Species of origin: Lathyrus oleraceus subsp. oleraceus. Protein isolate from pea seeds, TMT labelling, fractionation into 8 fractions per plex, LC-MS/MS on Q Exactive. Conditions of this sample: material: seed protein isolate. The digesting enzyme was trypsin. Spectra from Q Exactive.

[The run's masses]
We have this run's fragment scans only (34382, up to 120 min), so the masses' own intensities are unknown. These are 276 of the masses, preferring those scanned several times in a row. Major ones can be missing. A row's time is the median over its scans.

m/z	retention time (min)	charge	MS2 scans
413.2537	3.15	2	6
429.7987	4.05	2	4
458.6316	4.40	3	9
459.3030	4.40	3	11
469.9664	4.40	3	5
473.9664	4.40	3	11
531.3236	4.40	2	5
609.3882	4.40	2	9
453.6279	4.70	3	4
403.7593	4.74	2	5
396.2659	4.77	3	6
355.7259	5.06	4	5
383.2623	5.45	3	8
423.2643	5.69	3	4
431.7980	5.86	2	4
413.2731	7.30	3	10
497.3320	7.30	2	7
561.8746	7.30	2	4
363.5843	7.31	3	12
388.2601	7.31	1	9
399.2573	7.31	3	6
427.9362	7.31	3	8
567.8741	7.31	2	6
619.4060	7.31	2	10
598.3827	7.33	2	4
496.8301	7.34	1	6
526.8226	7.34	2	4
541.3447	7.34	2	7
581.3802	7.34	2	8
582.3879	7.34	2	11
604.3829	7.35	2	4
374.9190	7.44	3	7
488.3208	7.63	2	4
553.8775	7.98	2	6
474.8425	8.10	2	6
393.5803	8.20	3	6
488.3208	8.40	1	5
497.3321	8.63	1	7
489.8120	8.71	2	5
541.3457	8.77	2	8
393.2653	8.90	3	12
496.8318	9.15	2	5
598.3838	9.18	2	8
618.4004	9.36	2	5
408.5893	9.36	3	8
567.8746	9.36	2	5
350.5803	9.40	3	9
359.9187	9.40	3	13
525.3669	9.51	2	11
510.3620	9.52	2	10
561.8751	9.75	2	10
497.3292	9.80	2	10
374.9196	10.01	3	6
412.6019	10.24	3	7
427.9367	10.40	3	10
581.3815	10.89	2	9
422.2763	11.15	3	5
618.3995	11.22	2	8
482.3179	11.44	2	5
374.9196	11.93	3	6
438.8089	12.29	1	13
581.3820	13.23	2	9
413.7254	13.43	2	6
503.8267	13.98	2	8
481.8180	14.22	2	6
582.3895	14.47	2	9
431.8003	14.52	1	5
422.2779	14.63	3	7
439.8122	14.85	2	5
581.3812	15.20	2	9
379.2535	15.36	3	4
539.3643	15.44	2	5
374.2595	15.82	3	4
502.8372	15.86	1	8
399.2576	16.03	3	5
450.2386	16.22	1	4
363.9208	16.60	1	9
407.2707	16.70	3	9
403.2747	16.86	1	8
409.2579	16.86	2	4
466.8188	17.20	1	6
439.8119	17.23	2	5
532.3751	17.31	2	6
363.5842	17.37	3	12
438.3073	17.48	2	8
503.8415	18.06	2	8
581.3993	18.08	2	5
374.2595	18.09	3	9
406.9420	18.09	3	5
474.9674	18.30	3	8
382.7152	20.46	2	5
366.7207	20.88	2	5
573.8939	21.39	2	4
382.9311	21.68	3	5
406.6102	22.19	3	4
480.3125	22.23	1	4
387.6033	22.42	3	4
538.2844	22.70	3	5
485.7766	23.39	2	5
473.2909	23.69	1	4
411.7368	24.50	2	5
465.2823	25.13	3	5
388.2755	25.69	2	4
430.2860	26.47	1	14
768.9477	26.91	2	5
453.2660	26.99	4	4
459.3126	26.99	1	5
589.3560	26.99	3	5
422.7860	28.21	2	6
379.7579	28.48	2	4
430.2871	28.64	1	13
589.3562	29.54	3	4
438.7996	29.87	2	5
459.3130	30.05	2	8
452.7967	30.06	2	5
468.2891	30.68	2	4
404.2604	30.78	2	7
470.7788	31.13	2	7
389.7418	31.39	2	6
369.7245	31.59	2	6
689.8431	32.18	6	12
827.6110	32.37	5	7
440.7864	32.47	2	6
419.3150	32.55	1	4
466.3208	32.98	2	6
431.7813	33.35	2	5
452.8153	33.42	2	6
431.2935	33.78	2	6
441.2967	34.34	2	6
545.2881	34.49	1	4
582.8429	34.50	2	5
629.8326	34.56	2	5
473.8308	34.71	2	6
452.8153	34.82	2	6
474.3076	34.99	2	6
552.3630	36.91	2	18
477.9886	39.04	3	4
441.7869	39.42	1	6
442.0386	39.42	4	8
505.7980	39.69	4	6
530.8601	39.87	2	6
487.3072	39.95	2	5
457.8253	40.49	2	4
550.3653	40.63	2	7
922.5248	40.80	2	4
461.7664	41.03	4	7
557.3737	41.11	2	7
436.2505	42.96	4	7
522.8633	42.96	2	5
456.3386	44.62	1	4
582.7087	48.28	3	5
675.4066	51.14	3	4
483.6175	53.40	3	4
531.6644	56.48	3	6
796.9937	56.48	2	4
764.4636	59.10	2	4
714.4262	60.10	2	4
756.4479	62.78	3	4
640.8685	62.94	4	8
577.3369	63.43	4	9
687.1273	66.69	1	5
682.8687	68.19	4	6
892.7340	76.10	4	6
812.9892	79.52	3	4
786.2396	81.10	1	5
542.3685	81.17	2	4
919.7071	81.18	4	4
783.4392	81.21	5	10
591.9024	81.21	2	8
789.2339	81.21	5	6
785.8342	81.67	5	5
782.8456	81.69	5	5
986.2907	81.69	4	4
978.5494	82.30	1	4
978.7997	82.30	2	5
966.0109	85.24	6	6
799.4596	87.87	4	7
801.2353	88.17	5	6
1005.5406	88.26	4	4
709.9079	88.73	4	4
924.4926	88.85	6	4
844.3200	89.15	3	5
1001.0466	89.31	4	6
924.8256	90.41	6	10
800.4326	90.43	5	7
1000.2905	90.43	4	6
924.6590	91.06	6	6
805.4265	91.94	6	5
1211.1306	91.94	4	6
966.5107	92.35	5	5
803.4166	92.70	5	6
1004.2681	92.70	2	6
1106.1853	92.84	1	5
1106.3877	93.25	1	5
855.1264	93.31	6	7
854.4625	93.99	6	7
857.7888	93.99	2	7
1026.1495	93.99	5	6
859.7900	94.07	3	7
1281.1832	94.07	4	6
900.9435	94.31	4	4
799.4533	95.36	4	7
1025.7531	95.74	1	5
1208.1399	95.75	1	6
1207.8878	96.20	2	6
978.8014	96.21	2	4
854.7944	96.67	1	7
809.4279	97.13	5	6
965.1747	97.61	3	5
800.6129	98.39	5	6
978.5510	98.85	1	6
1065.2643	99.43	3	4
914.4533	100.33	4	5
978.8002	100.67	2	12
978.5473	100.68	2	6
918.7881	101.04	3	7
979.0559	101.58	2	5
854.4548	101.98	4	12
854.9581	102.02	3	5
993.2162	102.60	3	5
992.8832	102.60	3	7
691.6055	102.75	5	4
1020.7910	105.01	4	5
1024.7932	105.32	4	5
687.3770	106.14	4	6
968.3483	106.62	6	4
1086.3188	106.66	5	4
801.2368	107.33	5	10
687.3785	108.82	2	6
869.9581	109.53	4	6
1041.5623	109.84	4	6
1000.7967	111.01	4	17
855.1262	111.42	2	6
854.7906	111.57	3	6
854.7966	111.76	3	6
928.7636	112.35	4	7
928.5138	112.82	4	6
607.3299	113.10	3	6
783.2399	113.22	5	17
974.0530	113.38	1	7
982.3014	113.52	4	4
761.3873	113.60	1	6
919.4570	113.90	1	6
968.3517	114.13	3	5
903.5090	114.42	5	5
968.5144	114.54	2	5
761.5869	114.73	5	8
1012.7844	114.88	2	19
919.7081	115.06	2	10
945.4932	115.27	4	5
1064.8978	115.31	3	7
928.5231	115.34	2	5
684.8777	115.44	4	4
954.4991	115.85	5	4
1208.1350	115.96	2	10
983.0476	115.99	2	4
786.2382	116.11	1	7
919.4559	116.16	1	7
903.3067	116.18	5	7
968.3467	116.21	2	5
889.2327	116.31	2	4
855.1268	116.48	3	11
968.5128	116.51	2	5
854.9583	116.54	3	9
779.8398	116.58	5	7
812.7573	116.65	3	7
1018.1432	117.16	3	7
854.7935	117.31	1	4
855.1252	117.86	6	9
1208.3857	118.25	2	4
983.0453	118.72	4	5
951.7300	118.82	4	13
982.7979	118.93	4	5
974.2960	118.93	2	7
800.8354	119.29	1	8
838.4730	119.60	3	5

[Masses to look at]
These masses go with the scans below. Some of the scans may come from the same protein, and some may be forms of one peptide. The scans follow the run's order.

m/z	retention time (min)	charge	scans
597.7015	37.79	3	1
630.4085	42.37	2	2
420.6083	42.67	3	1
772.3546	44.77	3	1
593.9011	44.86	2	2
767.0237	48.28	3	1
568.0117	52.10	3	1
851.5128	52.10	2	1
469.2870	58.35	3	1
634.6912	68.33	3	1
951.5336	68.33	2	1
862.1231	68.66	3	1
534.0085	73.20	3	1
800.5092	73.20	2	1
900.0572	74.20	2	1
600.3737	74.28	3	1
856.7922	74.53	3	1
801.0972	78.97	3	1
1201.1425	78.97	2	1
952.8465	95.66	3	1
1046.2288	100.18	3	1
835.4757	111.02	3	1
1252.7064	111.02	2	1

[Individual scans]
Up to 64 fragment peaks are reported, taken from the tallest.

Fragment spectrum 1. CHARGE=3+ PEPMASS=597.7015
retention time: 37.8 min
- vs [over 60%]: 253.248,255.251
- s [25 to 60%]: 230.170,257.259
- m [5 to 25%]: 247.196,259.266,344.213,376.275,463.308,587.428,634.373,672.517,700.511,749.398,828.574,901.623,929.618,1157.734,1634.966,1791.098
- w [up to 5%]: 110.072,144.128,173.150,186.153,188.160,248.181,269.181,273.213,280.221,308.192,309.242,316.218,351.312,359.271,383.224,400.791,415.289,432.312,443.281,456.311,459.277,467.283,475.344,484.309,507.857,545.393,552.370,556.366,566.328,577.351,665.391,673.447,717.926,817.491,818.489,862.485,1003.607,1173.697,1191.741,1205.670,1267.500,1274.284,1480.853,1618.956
Ion assignments: 230.170 -> whole tag, 376.275 -> y1, 456.311 -> b4-H2O(2+), 463.308 -> y2, 577.351 -> y3, 587.428 -> b1, 634.373 -> y4, 672.517 -> a2, 700.511 -> b2, 749.398 -> y5, 828.574 -> b3, 862.485 -> y6, 901.623 -> a4, 929.618 -> b4, 1157.734 -> b6, 1791.098 -> parent
Candidate: (tmt)-K(tmt)LQTLDGNSK(tmt)
Certainty: very strong

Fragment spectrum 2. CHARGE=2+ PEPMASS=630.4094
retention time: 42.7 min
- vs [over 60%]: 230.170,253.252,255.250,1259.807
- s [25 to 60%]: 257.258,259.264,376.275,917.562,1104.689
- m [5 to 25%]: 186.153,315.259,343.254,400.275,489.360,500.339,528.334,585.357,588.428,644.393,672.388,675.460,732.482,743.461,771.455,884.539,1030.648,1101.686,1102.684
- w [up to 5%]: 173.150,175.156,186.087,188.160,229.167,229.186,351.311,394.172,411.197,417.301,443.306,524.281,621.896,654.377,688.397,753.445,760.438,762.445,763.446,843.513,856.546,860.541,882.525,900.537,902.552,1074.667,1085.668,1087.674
Ion assignments: 230.170 -> whole tag, 315.259 -> a1, 343.254 -> b1, 376.275 -> y1, 400.275 -> b2, 489.360 -> y2, 500.339 -> a3, 528.334 -> b3, 585.357 -> b4, 588.428 -> y3, 621.896 -> parent-NH3(2+), 644.393 -> a5, 654.377 -> b5-H2O, 672.388 -> b5, 675.460 -> y4, 732.482 -> y5, 743.461 -> a6, 753.445 -> b6-H2O, 771.455 -> b6, 843.513 -> y6-NH3, 856.546 -> a7, 860.541 -> y6, 884.539 -> b7, 900.537 -> y7-NH3, 917.562 -> y7, 1259.807 -> parent
Candidate: (tmt)-IGQGSVIK(tmt)
Certainty: very strong

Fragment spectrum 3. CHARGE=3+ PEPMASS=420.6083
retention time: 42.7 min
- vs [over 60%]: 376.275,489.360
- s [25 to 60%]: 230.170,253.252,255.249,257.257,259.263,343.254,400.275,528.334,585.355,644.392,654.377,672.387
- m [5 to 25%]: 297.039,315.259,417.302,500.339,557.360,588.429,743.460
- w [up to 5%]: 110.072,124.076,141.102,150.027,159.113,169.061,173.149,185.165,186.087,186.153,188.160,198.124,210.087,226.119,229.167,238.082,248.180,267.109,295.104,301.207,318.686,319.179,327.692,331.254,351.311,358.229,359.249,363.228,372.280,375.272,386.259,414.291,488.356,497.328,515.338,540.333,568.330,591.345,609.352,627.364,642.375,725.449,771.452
Same neutral mass as scan 2, at another charge and at about the same time. Shared peaks include that scan's b2, b3, b4, b5, b6, y1, y2 and y3.
Ion assignments: 186.087 -> internal-GQ, 230.170 -> whole tag, 315.259 -> a1, 343.254 -> b1, 358.229 -> y5-NH3(2+), 359.249 -> y1-NH3, 372.280 -> a2, 376.275 -> y1, 400.275 -> b2, 489.360 -> y2, 500.339 -> a3, 528.334 -> b3, 557.360 -> a4, 568.330 -> b4-NH3, 585.355 -> b4, 588.429 -> y3, 644.392 -> a5, 654.377 -> b5-H2O, 672.387 -> b5, 743.460 -> a6, 771.452 -> b6
Candidate: (tmt)-IGQGSVIK(tmt)
Certainty: very strong

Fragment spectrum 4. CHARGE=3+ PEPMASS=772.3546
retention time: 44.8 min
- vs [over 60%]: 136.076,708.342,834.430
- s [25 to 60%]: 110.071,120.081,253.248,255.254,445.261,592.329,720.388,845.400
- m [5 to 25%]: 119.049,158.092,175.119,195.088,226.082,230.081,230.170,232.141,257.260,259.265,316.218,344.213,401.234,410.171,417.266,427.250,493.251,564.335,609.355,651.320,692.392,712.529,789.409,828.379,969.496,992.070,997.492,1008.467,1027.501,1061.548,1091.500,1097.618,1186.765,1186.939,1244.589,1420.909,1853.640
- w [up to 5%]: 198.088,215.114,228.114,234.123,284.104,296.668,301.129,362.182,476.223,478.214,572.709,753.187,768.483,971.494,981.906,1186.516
Ion assignments: 110.071 -> imm. H, 120.081 -> imm. F, 136.076 -> imm. Y, 158.092 -> y1-NH3, 175.119 -> y1, 195.088 -> internal-HG, 215.114 -> y2-NH3, 230.170 -> whole tag, 232.141 -> y2, 301.129 -> internal-YH, 316.218 -> a2, 344.213 -> b2, 362.182 -> y3-NH3, 417.266 -> a3, 427.250 -> b3-H2O, 445.261 -> b3, 476.223 -> y4-NH3, 493.251 -> y4, 564.335 -> a4, 592.329 -> b4, 651.320 -> y6, 692.392 -> a5, 708.342 -> y7, 720.388 -> b5, 828.379 -> y8-NH3, 834.430 -> b6, 845.400 -> y8, 969.496 -> a7, 997.492 -> b7, 1008.467 -> y9, 1091.500 -> y10-CH4SO
Candidate: (tmt)-GGTFQNYYM(ox)YHGGTNFGR
Certainty: very strong

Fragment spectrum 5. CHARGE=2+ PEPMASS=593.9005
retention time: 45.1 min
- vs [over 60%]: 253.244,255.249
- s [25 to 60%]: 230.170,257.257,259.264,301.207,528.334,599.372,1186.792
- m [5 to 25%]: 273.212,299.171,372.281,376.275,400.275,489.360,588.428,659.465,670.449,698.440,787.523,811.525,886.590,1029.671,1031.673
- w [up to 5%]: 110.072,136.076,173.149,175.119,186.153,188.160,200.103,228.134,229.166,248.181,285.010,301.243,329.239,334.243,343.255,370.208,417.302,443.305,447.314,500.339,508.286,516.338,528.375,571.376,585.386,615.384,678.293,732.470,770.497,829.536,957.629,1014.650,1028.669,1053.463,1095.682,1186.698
Ion assignments: 230.170 -> whole tag, 273.212 -> a1, 299.171 -> internal-VQA, 301.207 -> b1, 372.281 -> a2, 376.275 -> y1, 400.275 -> b2, 489.360 -> y2, 500.339 -> a3, 528.334 -> b3, 571.376 -> a4, 585.386 -> parent-NH3(2+), 588.428 -> y3, 599.372 -> b4, 659.465 -> y4, 670.449 -> a5, 698.440 -> b5, 770.497 -> y5-NH3, 787.523 -> y5, 811.525 -> b6, 886.590 -> y6, 1186.792 -> parent
Candidate: (tmt)-AVQAVLK(tmt)
Certainty: very strong

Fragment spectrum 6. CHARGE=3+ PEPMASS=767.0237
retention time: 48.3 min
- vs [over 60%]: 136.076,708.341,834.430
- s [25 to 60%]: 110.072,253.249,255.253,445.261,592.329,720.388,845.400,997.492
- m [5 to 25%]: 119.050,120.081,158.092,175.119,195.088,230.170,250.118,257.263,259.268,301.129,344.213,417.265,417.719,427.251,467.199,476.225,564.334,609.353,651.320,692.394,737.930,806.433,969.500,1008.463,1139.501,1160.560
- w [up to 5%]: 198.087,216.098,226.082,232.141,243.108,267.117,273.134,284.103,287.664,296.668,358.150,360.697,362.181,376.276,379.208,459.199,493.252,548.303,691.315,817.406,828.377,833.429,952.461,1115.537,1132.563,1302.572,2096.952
Relative to scan 4, this peptide measures about 15.99 Da lighter. Shared peaks include that scan's b7, y1, y2, y4, y6, y7, y8 and y9.
Ion assignments: 110.072 -> imm. H, 120.081 -> imm. F, 136.076 -> imm. Y, 158.092 -> y1-NH3, 175.119 -> y1, 195.088 -> internal-HG, 198.087 -> internal-TN-H2O, 216.098 -> internal-TN, 230.170 -> whole tag, 232.141 -> y2, 243.108 -> internal-QN, 273.134 -> internal-YH-CO, 301.129 -> internal-YH, 344.213 -> b2, 358.150 -> internal-YHG, 362.181 -> y3-NH3, 379.208 -> y3, 417.265 -> a3, 427.251 -> b3-H2O, 445.261 -> b3, 476.225 -> y4-NH3, 493.252 -> y4, 564.334 -> a4, 592.329 -> b4, 651.320 -> y6, 691.315 -> y7-NH3, 692.394 -> a5, 708.341 -> y7, 720.388 -> b5, 806.433 -> a6, 817.406 -> b6-NH3, 828.377 -> y8-NH3, 834.430 -> b6, 845.400 -> y8, 969.500 -> a7, 997.492 -> b7, 1008.463 -> y9, 1132.563 -> a8, 1139.501 -> y10, 1160.560 -> b8, 1302.572 -> y11
Candidate: (tmt)-GGTFQNYYMYHGGTNFGR
Certainty: very strong

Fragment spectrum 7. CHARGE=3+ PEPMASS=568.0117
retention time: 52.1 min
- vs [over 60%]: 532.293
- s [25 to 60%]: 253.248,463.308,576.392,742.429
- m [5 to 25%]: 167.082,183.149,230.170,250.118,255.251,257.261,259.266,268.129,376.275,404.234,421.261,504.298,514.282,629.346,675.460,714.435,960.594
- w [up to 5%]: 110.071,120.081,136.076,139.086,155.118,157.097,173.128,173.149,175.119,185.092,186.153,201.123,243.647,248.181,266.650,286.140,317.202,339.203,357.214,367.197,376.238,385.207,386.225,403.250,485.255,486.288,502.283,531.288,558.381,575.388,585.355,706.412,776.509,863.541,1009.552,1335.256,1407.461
Ion assignments: 157.097 -> internal-PS-CO, 167.082 -> internal-PS-H2O, 173.128 -> internal-TV-CO, 185.092 -> internal-PS, 201.123 -> internal-TV, 230.170 -> whole tag, 268.129 -> internal-PST-H2O, 286.140 -> internal-PST, 317.202 -> b1, 339.203 -> internal-QPL, 376.238 -> a2, 376.275 -> y1, 385.207 -> internal-PSTV, 386.225 -> b2-H2O, 404.234 -> b2, 463.308 -> y2, 504.298 -> a3, 514.282 -> b3-H2O, 532.293 -> b3, 558.381 -> y3-H2O, 576.392 -> y3, 629.346 -> b4, 675.460 -> y4, 714.435 -> a5, 742.429 -> b5, 776.509 -> y5, 863.541 -> y6, 960.594 -> y7, 1009.552 -> b8-H2O
Candidate: (tmt)-SSQPLPSTVLSK(tmt)
Certainty: very strong

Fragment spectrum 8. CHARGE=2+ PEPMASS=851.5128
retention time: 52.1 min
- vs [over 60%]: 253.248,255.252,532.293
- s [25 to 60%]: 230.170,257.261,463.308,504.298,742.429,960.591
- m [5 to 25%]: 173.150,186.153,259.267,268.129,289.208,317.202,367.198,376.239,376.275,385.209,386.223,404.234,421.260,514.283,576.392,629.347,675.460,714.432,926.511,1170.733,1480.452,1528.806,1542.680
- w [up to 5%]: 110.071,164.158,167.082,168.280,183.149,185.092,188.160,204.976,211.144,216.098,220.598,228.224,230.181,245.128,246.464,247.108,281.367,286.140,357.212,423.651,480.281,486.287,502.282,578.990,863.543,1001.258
Same neutral mass as scan 7, in a different charge state and at about the same time. Shared peaks include that scan's b4, b5, y1, y2, y3, y4, y6 and y7.
Ion assignments: 167.082 -> internal-PS-H2O, 183.149 -> internal-PL-CO, 185.092 -> internal-PS, 211.144 -> internal-PL, 216.098 -> internal-SQ, 230.170 -> whole tag, 268.129 -> internal-PST-H2O, 286.140 -> internal-PST, 289.208 -> a1, 317.202 -> b1, 376.239 -> a2, 376.275 -> y1, 385.209 -> internal-PSTV, 386.223 -> b2-H2O, 404.234 -> b2, 463.308 -> y2, 504.298 -> a3, 514.283 -> b3-H2O, 532.293 -> b3, 576.392 -> y3, 629.347 -> b4, 675.460 -> y4, 714.432 -> a5, 742.429 -> b5, 863.543 -> y6, 926.511 -> b7, 960.591 -> y7, 1170.733 -> y9
Candidate: (tmt)-SSQPLPSTVLSK(tmt)
Certainty: very strong

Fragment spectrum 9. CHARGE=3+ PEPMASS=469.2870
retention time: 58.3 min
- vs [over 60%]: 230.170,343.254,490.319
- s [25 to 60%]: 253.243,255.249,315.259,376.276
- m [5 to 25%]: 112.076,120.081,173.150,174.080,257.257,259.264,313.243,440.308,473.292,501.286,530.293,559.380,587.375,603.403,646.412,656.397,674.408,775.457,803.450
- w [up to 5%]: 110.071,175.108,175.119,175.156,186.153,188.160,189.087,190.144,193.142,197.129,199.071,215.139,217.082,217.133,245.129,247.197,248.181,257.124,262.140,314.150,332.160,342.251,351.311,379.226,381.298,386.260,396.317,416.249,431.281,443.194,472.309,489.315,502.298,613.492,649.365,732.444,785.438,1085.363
Ion assignments: no ion series assigned
Candidate: no peptide assigned

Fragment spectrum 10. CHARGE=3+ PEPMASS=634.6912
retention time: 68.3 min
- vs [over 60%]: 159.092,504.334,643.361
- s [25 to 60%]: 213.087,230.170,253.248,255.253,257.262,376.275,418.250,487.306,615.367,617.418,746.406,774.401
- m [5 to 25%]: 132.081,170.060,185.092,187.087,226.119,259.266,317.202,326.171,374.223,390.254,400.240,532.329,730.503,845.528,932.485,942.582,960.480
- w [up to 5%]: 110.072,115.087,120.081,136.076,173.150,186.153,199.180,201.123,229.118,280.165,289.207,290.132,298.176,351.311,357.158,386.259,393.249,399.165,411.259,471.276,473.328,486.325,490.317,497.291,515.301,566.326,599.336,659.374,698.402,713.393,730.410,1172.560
Ion assignments: 159.092 -> imm. W, 185.092 -> internal-PD-CO, 201.123 -> internal-DL-CO, 213.087 -> internal-PD, 226.119 -> internal-PQ, 229.118 -> internal-DL, 230.170 -> whole tag, 289.207 -> a1, 317.202 -> b1, 326.171 -> internal-PDL, 357.158 -> internal-PQM, 376.275 -> y1, 390.254 -> a2, 399.165 -> internal-WPD, 400.240 -> b2-H2O, 418.250 -> b2, 486.325 -> y2-H2O, 487.306 -> a3, 497.291 -> b3-H2O, 504.334 -> y2, 515.301 -> b3, 615.367 -> a4, 617.418 -> y3, 643.361 -> b4, 730.503 -> y4, 746.406 -> a5, 774.401 -> b5, 845.528 -> y5, 932.485 -> a6, 942.582 -> y6, 960.480 -> b6, 1172.560 -> b8
Candidate: (tmt)-STPQMWPDLIQK(tmt)
Certainty: very strong

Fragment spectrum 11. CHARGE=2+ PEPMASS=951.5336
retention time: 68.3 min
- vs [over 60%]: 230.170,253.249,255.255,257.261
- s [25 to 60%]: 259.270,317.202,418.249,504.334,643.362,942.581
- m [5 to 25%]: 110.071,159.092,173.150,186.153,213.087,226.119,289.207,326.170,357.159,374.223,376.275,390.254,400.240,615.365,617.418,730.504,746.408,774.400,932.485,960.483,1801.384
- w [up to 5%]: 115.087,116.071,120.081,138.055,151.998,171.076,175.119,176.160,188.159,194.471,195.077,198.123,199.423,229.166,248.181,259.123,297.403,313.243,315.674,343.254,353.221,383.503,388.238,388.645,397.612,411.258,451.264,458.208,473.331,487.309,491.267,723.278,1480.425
The same neutral mass as scan 10, at another charge and at about the same time. Shared peaks include that scan's b4, b5, b6, y1, y2, y3, y4 and y6.
Ion assignments: 159.092 -> imm. W, 230.170 -> whole tag, 289.207 -> a1, 317.202 -> b1, 326.170 -> internal-PDL, 357.159 -> internal-PQM, 376.275 -> y1, 390.254 -> a2, 400.240 -> b2-H2O, 418.249 -> b2, 458.208 -> internal-TPQM, 487.309 -> a3, 504.334 -> y2, 615.365 -> a4, 617.418 -> y3, 643.362 -> b4, 730.504 -> y4, 746.408 -> a5, 774.400 -> b5, 932.485 -> a6, 942.581 -> y6, 960.483 -> b6
Candidate: (tmt)-STPQMWPDLIQK(tmt)
Certainty: very strong

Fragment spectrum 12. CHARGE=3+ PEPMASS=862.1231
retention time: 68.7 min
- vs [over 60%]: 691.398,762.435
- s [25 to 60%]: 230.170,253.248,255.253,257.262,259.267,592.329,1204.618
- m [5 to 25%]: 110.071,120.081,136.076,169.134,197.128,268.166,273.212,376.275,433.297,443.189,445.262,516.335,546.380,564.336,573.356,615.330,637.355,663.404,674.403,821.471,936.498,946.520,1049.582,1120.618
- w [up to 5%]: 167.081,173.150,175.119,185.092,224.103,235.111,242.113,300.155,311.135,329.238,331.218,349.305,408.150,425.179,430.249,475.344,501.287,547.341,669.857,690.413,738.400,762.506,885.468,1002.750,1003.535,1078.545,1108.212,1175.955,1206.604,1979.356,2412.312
Ion assignments: 120.081 -> imm. F, 224.103 -> internal-PSG-H2O, 230.170 -> whole tag, 242.113 -> internal-PSG, 268.166 -> internal-VAP, 300.155 -> internal-AID, 331.218 -> b1, 376.275 -> y1, 433.297 -> y2, 443.189 -> internal-PSGSN, 445.262 -> b2, 516.335 -> y3-CH4SO, 564.336 -> a3, 573.356 -> y4-CH4SO, 592.329 -> b3, 637.355 -> y4, 663.404 -> a4, 674.403 -> y5-CH4SO, 691.398 -> b4, 738.400 -> y5, 762.435 -> b5, 821.471 -> y6-CH4SO, 885.468 -> y6, 936.498 -> y7-CH4SO, 946.520 -> b7, 1003.535 -> b8, 1049.582 -> y8-CH4SO, 1120.618 -> y9-CH4SO, 1204.618 -> b10
Candidate: (tmt)-TNFVAPSGSNPVAIDFTGM(ox)GK(tmt)
Certainty: very strong

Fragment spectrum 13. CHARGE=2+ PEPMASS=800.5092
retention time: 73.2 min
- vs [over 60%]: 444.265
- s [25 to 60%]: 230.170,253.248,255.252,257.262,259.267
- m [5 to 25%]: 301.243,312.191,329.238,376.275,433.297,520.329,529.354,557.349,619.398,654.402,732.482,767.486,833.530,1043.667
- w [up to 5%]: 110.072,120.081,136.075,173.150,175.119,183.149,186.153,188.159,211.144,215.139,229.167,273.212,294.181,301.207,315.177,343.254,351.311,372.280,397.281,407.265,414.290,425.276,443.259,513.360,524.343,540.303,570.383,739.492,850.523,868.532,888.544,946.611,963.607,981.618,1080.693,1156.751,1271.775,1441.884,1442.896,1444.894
Ion assignments: 183.149 -> internal-IP-CO, 211.144 -> internal-IP, 215.139 -> internal-IT, 230.170 -> whole tag, 294.181 -> internal-PIT-H2O, 301.243 -> a1, 312.191 -> internal-PIT, 329.238 -> b1, 376.275 -> y1, 425.276 -> internal-IPIT, 433.297 -> y2, 444.265 -> b2, 520.329 -> y3, 524.343 -> internal-PITLV, 529.354 -> a3, 557.349 -> b3, 619.398 -> y4, 654.402 -> b4, 732.482 -> y5, 739.492 -> a5, 767.486 -> b5, 833.530 -> y6, 850.523 -> b6-H2O, 868.532 -> b6, 946.611 -> y7, 963.607 -> b7-H2O, 981.618 -> b7, 1043.667 -> y8, 1080.693 -> b8, 1156.751 -> y9, 1271.775 -> y10
Candidate: (tmt)-VDIPITLVSGK(tmt)
Certainty: very strong

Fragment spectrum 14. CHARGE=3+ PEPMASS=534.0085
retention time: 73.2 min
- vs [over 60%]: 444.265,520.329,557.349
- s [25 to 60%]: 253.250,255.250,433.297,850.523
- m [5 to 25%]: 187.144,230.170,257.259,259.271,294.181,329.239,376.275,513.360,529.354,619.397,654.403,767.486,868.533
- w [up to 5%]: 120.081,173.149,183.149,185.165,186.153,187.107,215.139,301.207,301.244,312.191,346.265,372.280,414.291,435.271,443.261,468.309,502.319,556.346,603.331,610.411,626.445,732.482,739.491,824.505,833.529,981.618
Same neutral mass as scan 13, in a different charge state and at about the same time. Shared peaks include that scan's b6, b7, y1, y2, y3, y4, y5 and y6.
Ion assignments: 187.107 -> internal-VS, 187.144 -> internal-IT-CO, 215.139 -> internal-IT, 230.170 -> whole tag, 294.181 -> internal-PIT-H2O, 301.244 -> a1, 312.191 -> internal-PIT, 329.239 -> b1, 376.275 -> y1, 433.297 -> y2, 444.265 -> b2, 502.319 -> y3-H2O, 520.329 -> y3, 529.354 -> a3, 557.349 -> b3, 619.397 -> y4, 654.403 -> b4, 732.482 -> y5, 739.491 -> a5, 767.486 -> b5, 833.529 -> y6, 850.523 -> b6-H2O, 868.533 -> b6, 981.618 -> b7
Candidate: (tmt)-VDIPITLVSGK(tmt)
Certainty: very strong

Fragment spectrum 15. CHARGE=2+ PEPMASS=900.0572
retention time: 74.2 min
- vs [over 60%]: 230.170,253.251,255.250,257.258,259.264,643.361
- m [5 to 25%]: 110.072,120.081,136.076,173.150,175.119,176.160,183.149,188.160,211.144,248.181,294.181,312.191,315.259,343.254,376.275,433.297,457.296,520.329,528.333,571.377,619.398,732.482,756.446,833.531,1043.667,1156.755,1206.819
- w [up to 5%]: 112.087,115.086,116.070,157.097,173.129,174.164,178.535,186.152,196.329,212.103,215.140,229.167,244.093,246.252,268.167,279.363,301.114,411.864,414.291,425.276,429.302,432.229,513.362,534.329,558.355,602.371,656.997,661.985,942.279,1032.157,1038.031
Ion assignments: 230.170 -> whole tag, 294.181 -> internal-PIT-H2O, 301.114 -> internal-NAD, 312.191 -> internal-PIT, 315.259 -> a1, 343.254 -> b1, 376.275 -> y1, 425.276 -> internal-IPIT, 429.302 -> a2, 433.297 -> y2, 457.296 -> b2, 520.329 -> y3, 528.333 -> b3, 602.371 -> y4-NH3, 619.398 -> y4, 643.361 -> b4, 732.482 -> y5, 756.446 -> b5, 833.531 -> y6, 1043.667 -> y8, 1156.755 -> y9
Candidate: (tmt)-LNADIPITLVSGK(tmt)
Certainty: very strong

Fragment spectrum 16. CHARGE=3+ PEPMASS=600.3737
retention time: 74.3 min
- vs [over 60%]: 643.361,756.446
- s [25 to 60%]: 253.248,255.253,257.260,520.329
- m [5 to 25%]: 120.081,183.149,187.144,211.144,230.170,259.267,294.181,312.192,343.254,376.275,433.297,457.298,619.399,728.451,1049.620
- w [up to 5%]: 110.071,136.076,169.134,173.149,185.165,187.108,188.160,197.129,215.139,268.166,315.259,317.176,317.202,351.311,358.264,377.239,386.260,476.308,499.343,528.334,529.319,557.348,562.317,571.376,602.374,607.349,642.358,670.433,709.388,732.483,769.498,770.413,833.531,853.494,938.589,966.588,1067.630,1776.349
Same neutral mass as scan 15, at another charge and at about the same time. Recurring here: that scan's b4, b5, y1, y2, y3, y4, y5 and y6.
Ion assignments: 183.149 -> internal-IP-CO, 187.108 -> internal-VS, 187.144 -> internal-IT-CO, 197.129 -> internal-IT-H2O, 211.144 -> internal-IP, 215.139 -> internal-IT, 230.170 -> whole tag, 294.181 -> internal-PIT-H2O, 312.192 -> internal-PIT, 315.259 -> a1, 343.254 -> b1, 358.264 -> y1-H2O, 376.275 -> y1, 433.297 -> y2, 457.298 -> b2, 520.329 -> y3, 528.334 -> b3, 602.374 -> y4-NH3, 619.399 -> y4, 643.361 -> b4, 728.451 -> a5, 732.483 -> y5, 756.446 -> b5, 833.531 -> y6, 853.494 -> b6, 938.589 -> a7, 966.588 -> b7, 1049.620 -> b8-H2O, 1067.630 -> b8
Candidate: (tmt)-LNADIPITLVSGK(tmt)
Certainty: very strong

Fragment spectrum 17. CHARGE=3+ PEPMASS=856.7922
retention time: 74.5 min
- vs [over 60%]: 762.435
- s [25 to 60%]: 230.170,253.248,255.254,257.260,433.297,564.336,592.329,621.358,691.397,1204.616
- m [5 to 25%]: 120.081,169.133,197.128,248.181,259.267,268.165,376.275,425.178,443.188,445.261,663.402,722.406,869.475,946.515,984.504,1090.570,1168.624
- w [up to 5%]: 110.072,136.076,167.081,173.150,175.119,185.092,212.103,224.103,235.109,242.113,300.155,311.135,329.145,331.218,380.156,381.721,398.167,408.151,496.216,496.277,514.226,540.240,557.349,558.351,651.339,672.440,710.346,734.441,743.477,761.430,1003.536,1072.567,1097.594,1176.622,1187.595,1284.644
Relative to scan 12, the neutral mass is about 15.99 Da lighter. The peaks in common include that scan's b3, b4, b5, b7, b8, b10, y1 and y2. Moved by the same mass: scan 12's y4 to 621.358, y5 to 722.406, y6 to 869.475.
Ion assignments: 120.081 -> imm. F, 167.081 -> internal-PS-H2O, 169.133 -> internal-PV-CO, 185.092 -> internal-PS, 197.128 -> internal-PV, 212.103 -> internal-NP, 224.103 -> internal-PSG-H2O, 230.170 -> whole tag, 242.113 -> internal-PSG, 268.165 -> internal-VAP, 300.155 -> internal-AID, 329.145 -> internal-PSGS, 331.218 -> b1, 376.275 -> y1, 433.297 -> y2, 443.188 -> internal-PSGSN, 445.261 -> b2, 496.277 -> internal-PVAID, 540.240 -> internal-PSGSNP, 564.336 -> y3, 592.329 -> b3, 621.358 -> y4, 663.402 -> a4, 691.397 -> b4, 722.406 -> y5, 734.441 -> a5, 762.435 -> b5, 869.475 -> y6, 946.515 -> b7, 984.504 -> y7, 1003.536 -> b8, 1072.567 -> b9-H2O, 1090.570 -> b9, 1097.594 -> y8, 1168.624 -> y9, 1176.622 -> a10, 1187.595 -> b10-NH3, 1204.616 -> b10, 1284.644 -> b11-NH3
Candidate: (tmt)-TNFVAPSGSNPVAIDFTGMGK(tmt)
Certainty: very strong

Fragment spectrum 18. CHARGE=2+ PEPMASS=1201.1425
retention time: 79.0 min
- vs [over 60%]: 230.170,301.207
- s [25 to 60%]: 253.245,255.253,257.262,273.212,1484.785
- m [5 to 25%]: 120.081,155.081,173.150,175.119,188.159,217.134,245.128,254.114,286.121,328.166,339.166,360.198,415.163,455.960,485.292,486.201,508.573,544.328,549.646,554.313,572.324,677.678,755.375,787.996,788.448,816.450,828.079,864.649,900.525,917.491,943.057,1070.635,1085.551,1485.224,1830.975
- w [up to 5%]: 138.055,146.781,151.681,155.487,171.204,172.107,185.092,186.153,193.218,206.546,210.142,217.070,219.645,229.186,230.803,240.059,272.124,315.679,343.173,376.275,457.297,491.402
Ion assignments: 120.081 -> imm. F, 175.119 -> y1, 230.170 -> whole tag, 254.114 -> internal-PSS-H2O, 272.124 -> internal-PSS, 273.212 -> a1, 286.121 -> internal-PGM, 301.207 -> b1, 343.173 -> y4-NH3, 360.198 -> y4, 415.163 -> internal-PGME, 457.297 -> a3, 485.292 -> b3, 486.201 -> internal-PGMEA, 544.328 -> a4, 554.313 -> b4-H2O, 572.324 -> b4, 788.448 -> a6, 816.450 -> b6, 900.525 -> y10, 917.491 -> b7, 1070.635 -> y12, 1484.785 -> y16
Candidate: (tmt)-APSSPFTPGMEAVGIVTAVGAGR
Certainty: strong

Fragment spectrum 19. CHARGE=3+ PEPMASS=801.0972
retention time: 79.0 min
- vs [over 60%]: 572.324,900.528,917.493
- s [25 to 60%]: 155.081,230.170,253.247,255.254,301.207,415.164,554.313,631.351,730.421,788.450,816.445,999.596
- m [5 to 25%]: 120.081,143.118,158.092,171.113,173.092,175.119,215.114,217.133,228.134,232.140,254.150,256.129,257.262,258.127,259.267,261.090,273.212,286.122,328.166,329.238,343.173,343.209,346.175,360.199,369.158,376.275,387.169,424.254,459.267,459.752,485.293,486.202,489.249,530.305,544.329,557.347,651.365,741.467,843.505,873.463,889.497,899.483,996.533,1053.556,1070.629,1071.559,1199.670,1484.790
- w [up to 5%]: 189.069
Same neutral mass as scan 18, at another charge and at about the same time. Shared peaks include that scan's b4, b6, b7, y1, y4, y10, y12 and y16.
Ion assignments: 120.081 -> imm. F, 143.118 -> internal-AV-CO, 155.081 -> internal-PG, 158.092 -> y1-NH3, 171.113 -> internal-AV, 173.092 -> internal-TA, 175.119 -> y1, 189.069 -> internal-GM, 215.114 -> y2-NH3, 228.134 -> internal-AVG, 230.170 -> whole tag, 232.140 -> y2, 256.129 -> internal-TPG, 261.090 -> internal-ME, 273.212 -> a1, 286.122 -> internal-PGM, 301.207 -> b1, 328.166 -> internal-PFT-H2O, 343.173 -> y4-NH3, 346.175 -> internal-PFT, 360.199 -> y4, 387.169 -> internal-TPGM, 415.164 -> internal-PGME, 459.267 -> y5, 485.293 -> b3, 486.202 -> internal-PGMEA, 530.305 -> y6, 544.329 -> a4, 554.313 -> b4-H2O, 572.324 -> b4, 631.351 -> y7, 651.365 -> b5-H2O, 730.421 -> y8, 788.450 -> a6, 816.445 -> b6, 843.505 -> y9, 889.497 -> a7, 899.483 -> b7-H2O, 900.528 -> y10, 917.493 -> b7, 996.533 -> b8-H2O, 999.596 -> y11, 1053.556 -> b9-H2O, 1070.629 -> y12, 1071.559 -> b9, 1199.670 -> y13, 1484.790 -> y16
Candidate: (tmt)-APSSPFTPGMEAVGIVTAVGAGR
Certainty: very strong

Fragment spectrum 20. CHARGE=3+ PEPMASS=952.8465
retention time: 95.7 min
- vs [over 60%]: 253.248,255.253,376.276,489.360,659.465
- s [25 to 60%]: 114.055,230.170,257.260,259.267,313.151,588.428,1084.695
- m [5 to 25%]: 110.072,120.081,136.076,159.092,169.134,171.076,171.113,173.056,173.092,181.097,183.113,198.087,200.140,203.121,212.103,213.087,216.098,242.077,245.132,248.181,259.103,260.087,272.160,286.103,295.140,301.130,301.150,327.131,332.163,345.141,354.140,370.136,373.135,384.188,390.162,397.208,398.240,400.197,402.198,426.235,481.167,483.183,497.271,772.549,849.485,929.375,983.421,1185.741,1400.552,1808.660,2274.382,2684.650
Ion assignments: 114.055 -> b1, 159.092 -> imm. W, 171.076 -> b2, 230.170 -> whole tag, 242.077 -> internal-GDS-H2O, 260.087 -> internal-GDS, 272.160 -> internal-VTA, 286.103 -> b3, 295.140 -> internal-PTN-H2O, 301.150 -> internal-TAQ, 313.151 -> internal-PTN, 332.163 -> internal-MVT, 345.141 -> a4, 373.135 -> b4, 376.276 -> y1, 398.240 -> internal-NIAV, 400.197 -> internal-NWV, 402.198 -> internal-TAQT, 426.235 -> internal-PTNI, 483.183 -> b5-H2O, 489.360 -> y2, 497.271 -> internal-PTNIA, 588.428 -> y3, 659.465 -> y4, 772.549 -> y5, 929.375 -> b8, 1084.695 -> y8, 1185.741 -> y9
Candidate: (ac)-AGDSQQNWVLMVTAQTPTNIAVIK(tmt)
Certainty: very strong

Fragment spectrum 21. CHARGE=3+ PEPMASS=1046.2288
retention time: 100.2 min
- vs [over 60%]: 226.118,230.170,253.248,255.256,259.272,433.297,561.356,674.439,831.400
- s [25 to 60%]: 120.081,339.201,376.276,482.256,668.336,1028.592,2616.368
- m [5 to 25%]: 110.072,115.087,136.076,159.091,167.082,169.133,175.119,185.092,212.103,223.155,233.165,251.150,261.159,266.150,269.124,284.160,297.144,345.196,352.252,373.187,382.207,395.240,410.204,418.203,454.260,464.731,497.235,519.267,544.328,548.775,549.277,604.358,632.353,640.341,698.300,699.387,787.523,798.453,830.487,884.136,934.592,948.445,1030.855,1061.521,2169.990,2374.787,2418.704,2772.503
Ion assignments: 110.072 -> imm. H, 120.081 -> imm. F, 136.076 -> imm. Y, 159.091 -> imm. W, 175.119 -> y1, 230.170 -> whole tag, 266.150 -> internal-PVS-H2O, 284.160 -> internal-PVS, 345.196 -> b1, 373.187 -> internal-PFQ, 454.260 -> a2, 464.731 -> b5(2+), 482.256 -> b2, 548.775 -> b7-H2O(2+), 640.341 -> a3, 668.336 -> b3, 830.487 -> y7, 831.400 -> b4, 1028.592 -> y9
Candidate: (tmt)-DHWYPVSLIEDLNPSLPTPFQLLGR
Certainty: strong

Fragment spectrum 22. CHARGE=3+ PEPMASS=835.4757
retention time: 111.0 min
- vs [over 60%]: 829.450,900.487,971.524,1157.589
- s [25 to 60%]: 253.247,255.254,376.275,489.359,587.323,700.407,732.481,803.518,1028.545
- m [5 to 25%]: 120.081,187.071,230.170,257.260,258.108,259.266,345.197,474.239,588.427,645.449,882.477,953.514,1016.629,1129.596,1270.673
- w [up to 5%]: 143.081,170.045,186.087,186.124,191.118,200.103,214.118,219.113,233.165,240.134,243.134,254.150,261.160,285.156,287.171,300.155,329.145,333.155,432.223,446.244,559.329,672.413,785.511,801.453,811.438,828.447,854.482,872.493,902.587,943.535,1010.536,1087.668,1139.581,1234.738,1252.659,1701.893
Ion assignments: 120.081 -> imm. F, 143.081 -> internal-AA, 186.087 -> internal-AN, 186.124 -> internal-NV-CO, 187.071 -> internal-GE, 191.118 -> internal-FA-CO, 200.103 -> internal-AAG, 214.118 -> internal-NV, 219.113 -> internal-FA, 230.170 -> whole tag, 233.165 -> internal-LF-CO, 243.134 -> internal-EL, 258.108 -> internal-AGE, 261.160 -> internal-LF, 285.156 -> internal-ANV, 300.155 -> internal-GEL, 329.145 -> internal-EAAG, 333.155 -> internal-FAN, 345.197 -> b1, 376.275 -> y1, 432.223 -> internal-FANV, 446.244 -> a2, 474.239 -> b2, 489.359 -> y2, 559.329 -> a3, 587.323 -> b3, 588.427 -> y3, 645.449 -> y4, 672.413 -> a4, 700.407 -> b4, 732.481 -> y5, 785.511 -> y6-H2O, 801.453 -> a5, 803.518 -> y6, 811.438 -> b5-H2O, 829.450 -> b5, 872.493 -> a6, 882.477 -> b6-H2O, 900.487 -> b6, 902.587 -> y7, 943.535 -> a7, 953.514 -> b7-H2O, 971.524 -> b7, 1010.536 -> b8-H2O, 1016.629 -> y8, 1028.545 -> b8, 1087.668 -> y9, 1129.596 -> a9, 1139.581 -> b9-H2O, 1157.589 -> b9, 1234.738 -> y10, 1252.659 -> b10-H2O, 1270.673 -> b10, 1701.893 -> b14
Candidate: (tmt)-DELLEAAGELFANVASGVLK(tmt)
Certainty: very strong

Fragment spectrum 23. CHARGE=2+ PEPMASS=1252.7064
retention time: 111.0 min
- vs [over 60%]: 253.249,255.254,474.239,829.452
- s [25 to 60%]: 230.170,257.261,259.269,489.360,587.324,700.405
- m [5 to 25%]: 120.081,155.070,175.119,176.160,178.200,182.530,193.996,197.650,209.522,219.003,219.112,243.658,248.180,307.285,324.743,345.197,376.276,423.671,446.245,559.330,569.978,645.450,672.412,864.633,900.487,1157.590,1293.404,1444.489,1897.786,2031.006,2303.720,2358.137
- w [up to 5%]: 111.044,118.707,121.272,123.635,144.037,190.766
The same neutral mass as scan 22, in a different charge state and at about the same time. Recurring here: that scan's b3, b4, b5, b6, b9, y1, y2 and y4.
Ion assignments: 120.081 -> imm. F, 219.112 -> internal-FA, 230.170 -> whole tag, 345.197 -> b1, 376.276 -> y1, 446.245 -> a2, 474.239 -> b2, 489.360 -> y2, 559.330 -> a3, 587.324 -> b3, 645.450 -> y4, 672.412 -> a4, 700.405 -> b4, 829.452 -> b5, 900.487 -> b6, 1157.590 -> b9
Candidate: (tmt)-DELLEAAGELFANVASGVLK(tmt)
Certainty: very strong

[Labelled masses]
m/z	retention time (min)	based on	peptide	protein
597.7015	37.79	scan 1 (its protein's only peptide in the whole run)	(tmt)-K(tmt)LQTLDGNSK(tmt)	Signal recognition particle subunit SRP68 (A0A9D4VHR4) (rests on one peptide)
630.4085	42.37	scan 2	(tmt)-IGQGSVIK(tmt)	peptidylprolyl isomerase (A0A9D5BRB5)
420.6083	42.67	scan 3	(tmt)-IGQGSVIK(tmt)	peptidylprolyl isomerase (A0A9D5BRB5)
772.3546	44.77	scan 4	(tmt)-GGTFQNYYM(ox)YHGGTNFGR	Beta-galactosidase (A0A9D4VVH3)
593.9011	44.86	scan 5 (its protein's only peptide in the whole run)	(tmt)-AVQAVLK(tmt)	Glycerol channel (A0A9D5BNV2) (rests on one peptide)
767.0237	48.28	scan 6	(tmt)-GGTFQNYYMYHGGTNFGR	Beta-galactosidase (A0A9D4VVH3)
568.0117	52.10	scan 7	(tmt)-SSQPLPSTVLSK(tmt)	Rieske domain-containing protein (A0A9D4VT61)
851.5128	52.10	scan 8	(tmt)-SSQPLPSTVLSK(tmt)	Rieske domain-containing protein (A0A9D4VT61)
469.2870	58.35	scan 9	unassigned	-
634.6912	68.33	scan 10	(tmt)-STPQMWPDLIQK(tmt)	Beta-galactosidase (A0A9D4VVH3)
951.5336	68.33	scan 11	(tmt)-STPQMWPDLIQK(tmt)	Beta-galactosidase (A0A9D4VVH3)
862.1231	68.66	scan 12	(tmt)-TNFVAPSGSNPVAIDFTGM(ox)GK(tmt)	Beta-galactosidase (A0A9D4VVH3)
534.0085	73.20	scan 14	(tmt)-VDIPITLVSGK(tmt)	Beta-galactosidase (A0A9D4VVH3)
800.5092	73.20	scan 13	(tmt)-VDIPITLVSGK(tmt)	Beta-galactosidase (A0A9D4VVH3)
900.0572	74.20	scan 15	(tmt)-LNADIPITLVSGK(tmt)	a variant or close relative of Beta-galactosidase (A0A9D4VVH3)
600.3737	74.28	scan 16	(tmt)-LNADIPITLVSGK(tmt)	a variant or close relative of Beta-galactosidase (A0A9D4VVH3)
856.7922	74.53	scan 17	(tmt)-TNFVAPSGSNPVAIDFTGMGK(tmt)	Beta-galactosidase (A0A9D4VVH3)
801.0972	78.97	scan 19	(tmt)-APSSPFTPGMEAVGIVTAVGAGR	Probable quinone oxidoreductase (A0A9D4VXP2)
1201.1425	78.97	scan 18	(tmt)-APSSPFTPGMEAVGIVTAVGAGR	Probable quinone oxidoreductase (A0A9D4VXP2)
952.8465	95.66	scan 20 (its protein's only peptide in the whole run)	(ac)-AGDSQQNWVLMVTAQTPTNIAVIK(tmt)	Diphosphomevalonate decarboxylase (A0A9D5AAS8) (rests on one peptide)
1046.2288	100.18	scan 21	(tmt)-DHWYPVSLIEDLNPSLPTPFQLLGR	Rieske domain-containing protein (A0A9D4VT61)
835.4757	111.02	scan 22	(tmt)-DELLEAAGELFANVASGVLK(tmt)	Probable quinone oxidoreductase (A0A9D4VXP2)
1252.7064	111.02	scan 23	(tmt)-DELLEAAGELFANVASGVLK(tmt)	Probable quinone oxidoreductase (A0A9D4VXP2)

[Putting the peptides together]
- Scans 4, 6, 10, 11, 12, 13, 14, 15, 16 and 17: 5 peptides of Beta-galactosidase (KIW84_076119, A0A9D4VVH3) or of its close relatives.
- Scans 7, 8 and 21: 2 peptides of Rieske domain-containing protein (KIW84_074573, A0A9D4VT61). These scans cover residues 91-115 and 441-452 of its 538 residues.
- Scans 18, 19, 22 and 23: 2 peptides of Probable quinone oxidoreductase (KIW84_076259, A0A9D4VXP2). These scans cover residues 104-126 and 323-342 of its 374 residues.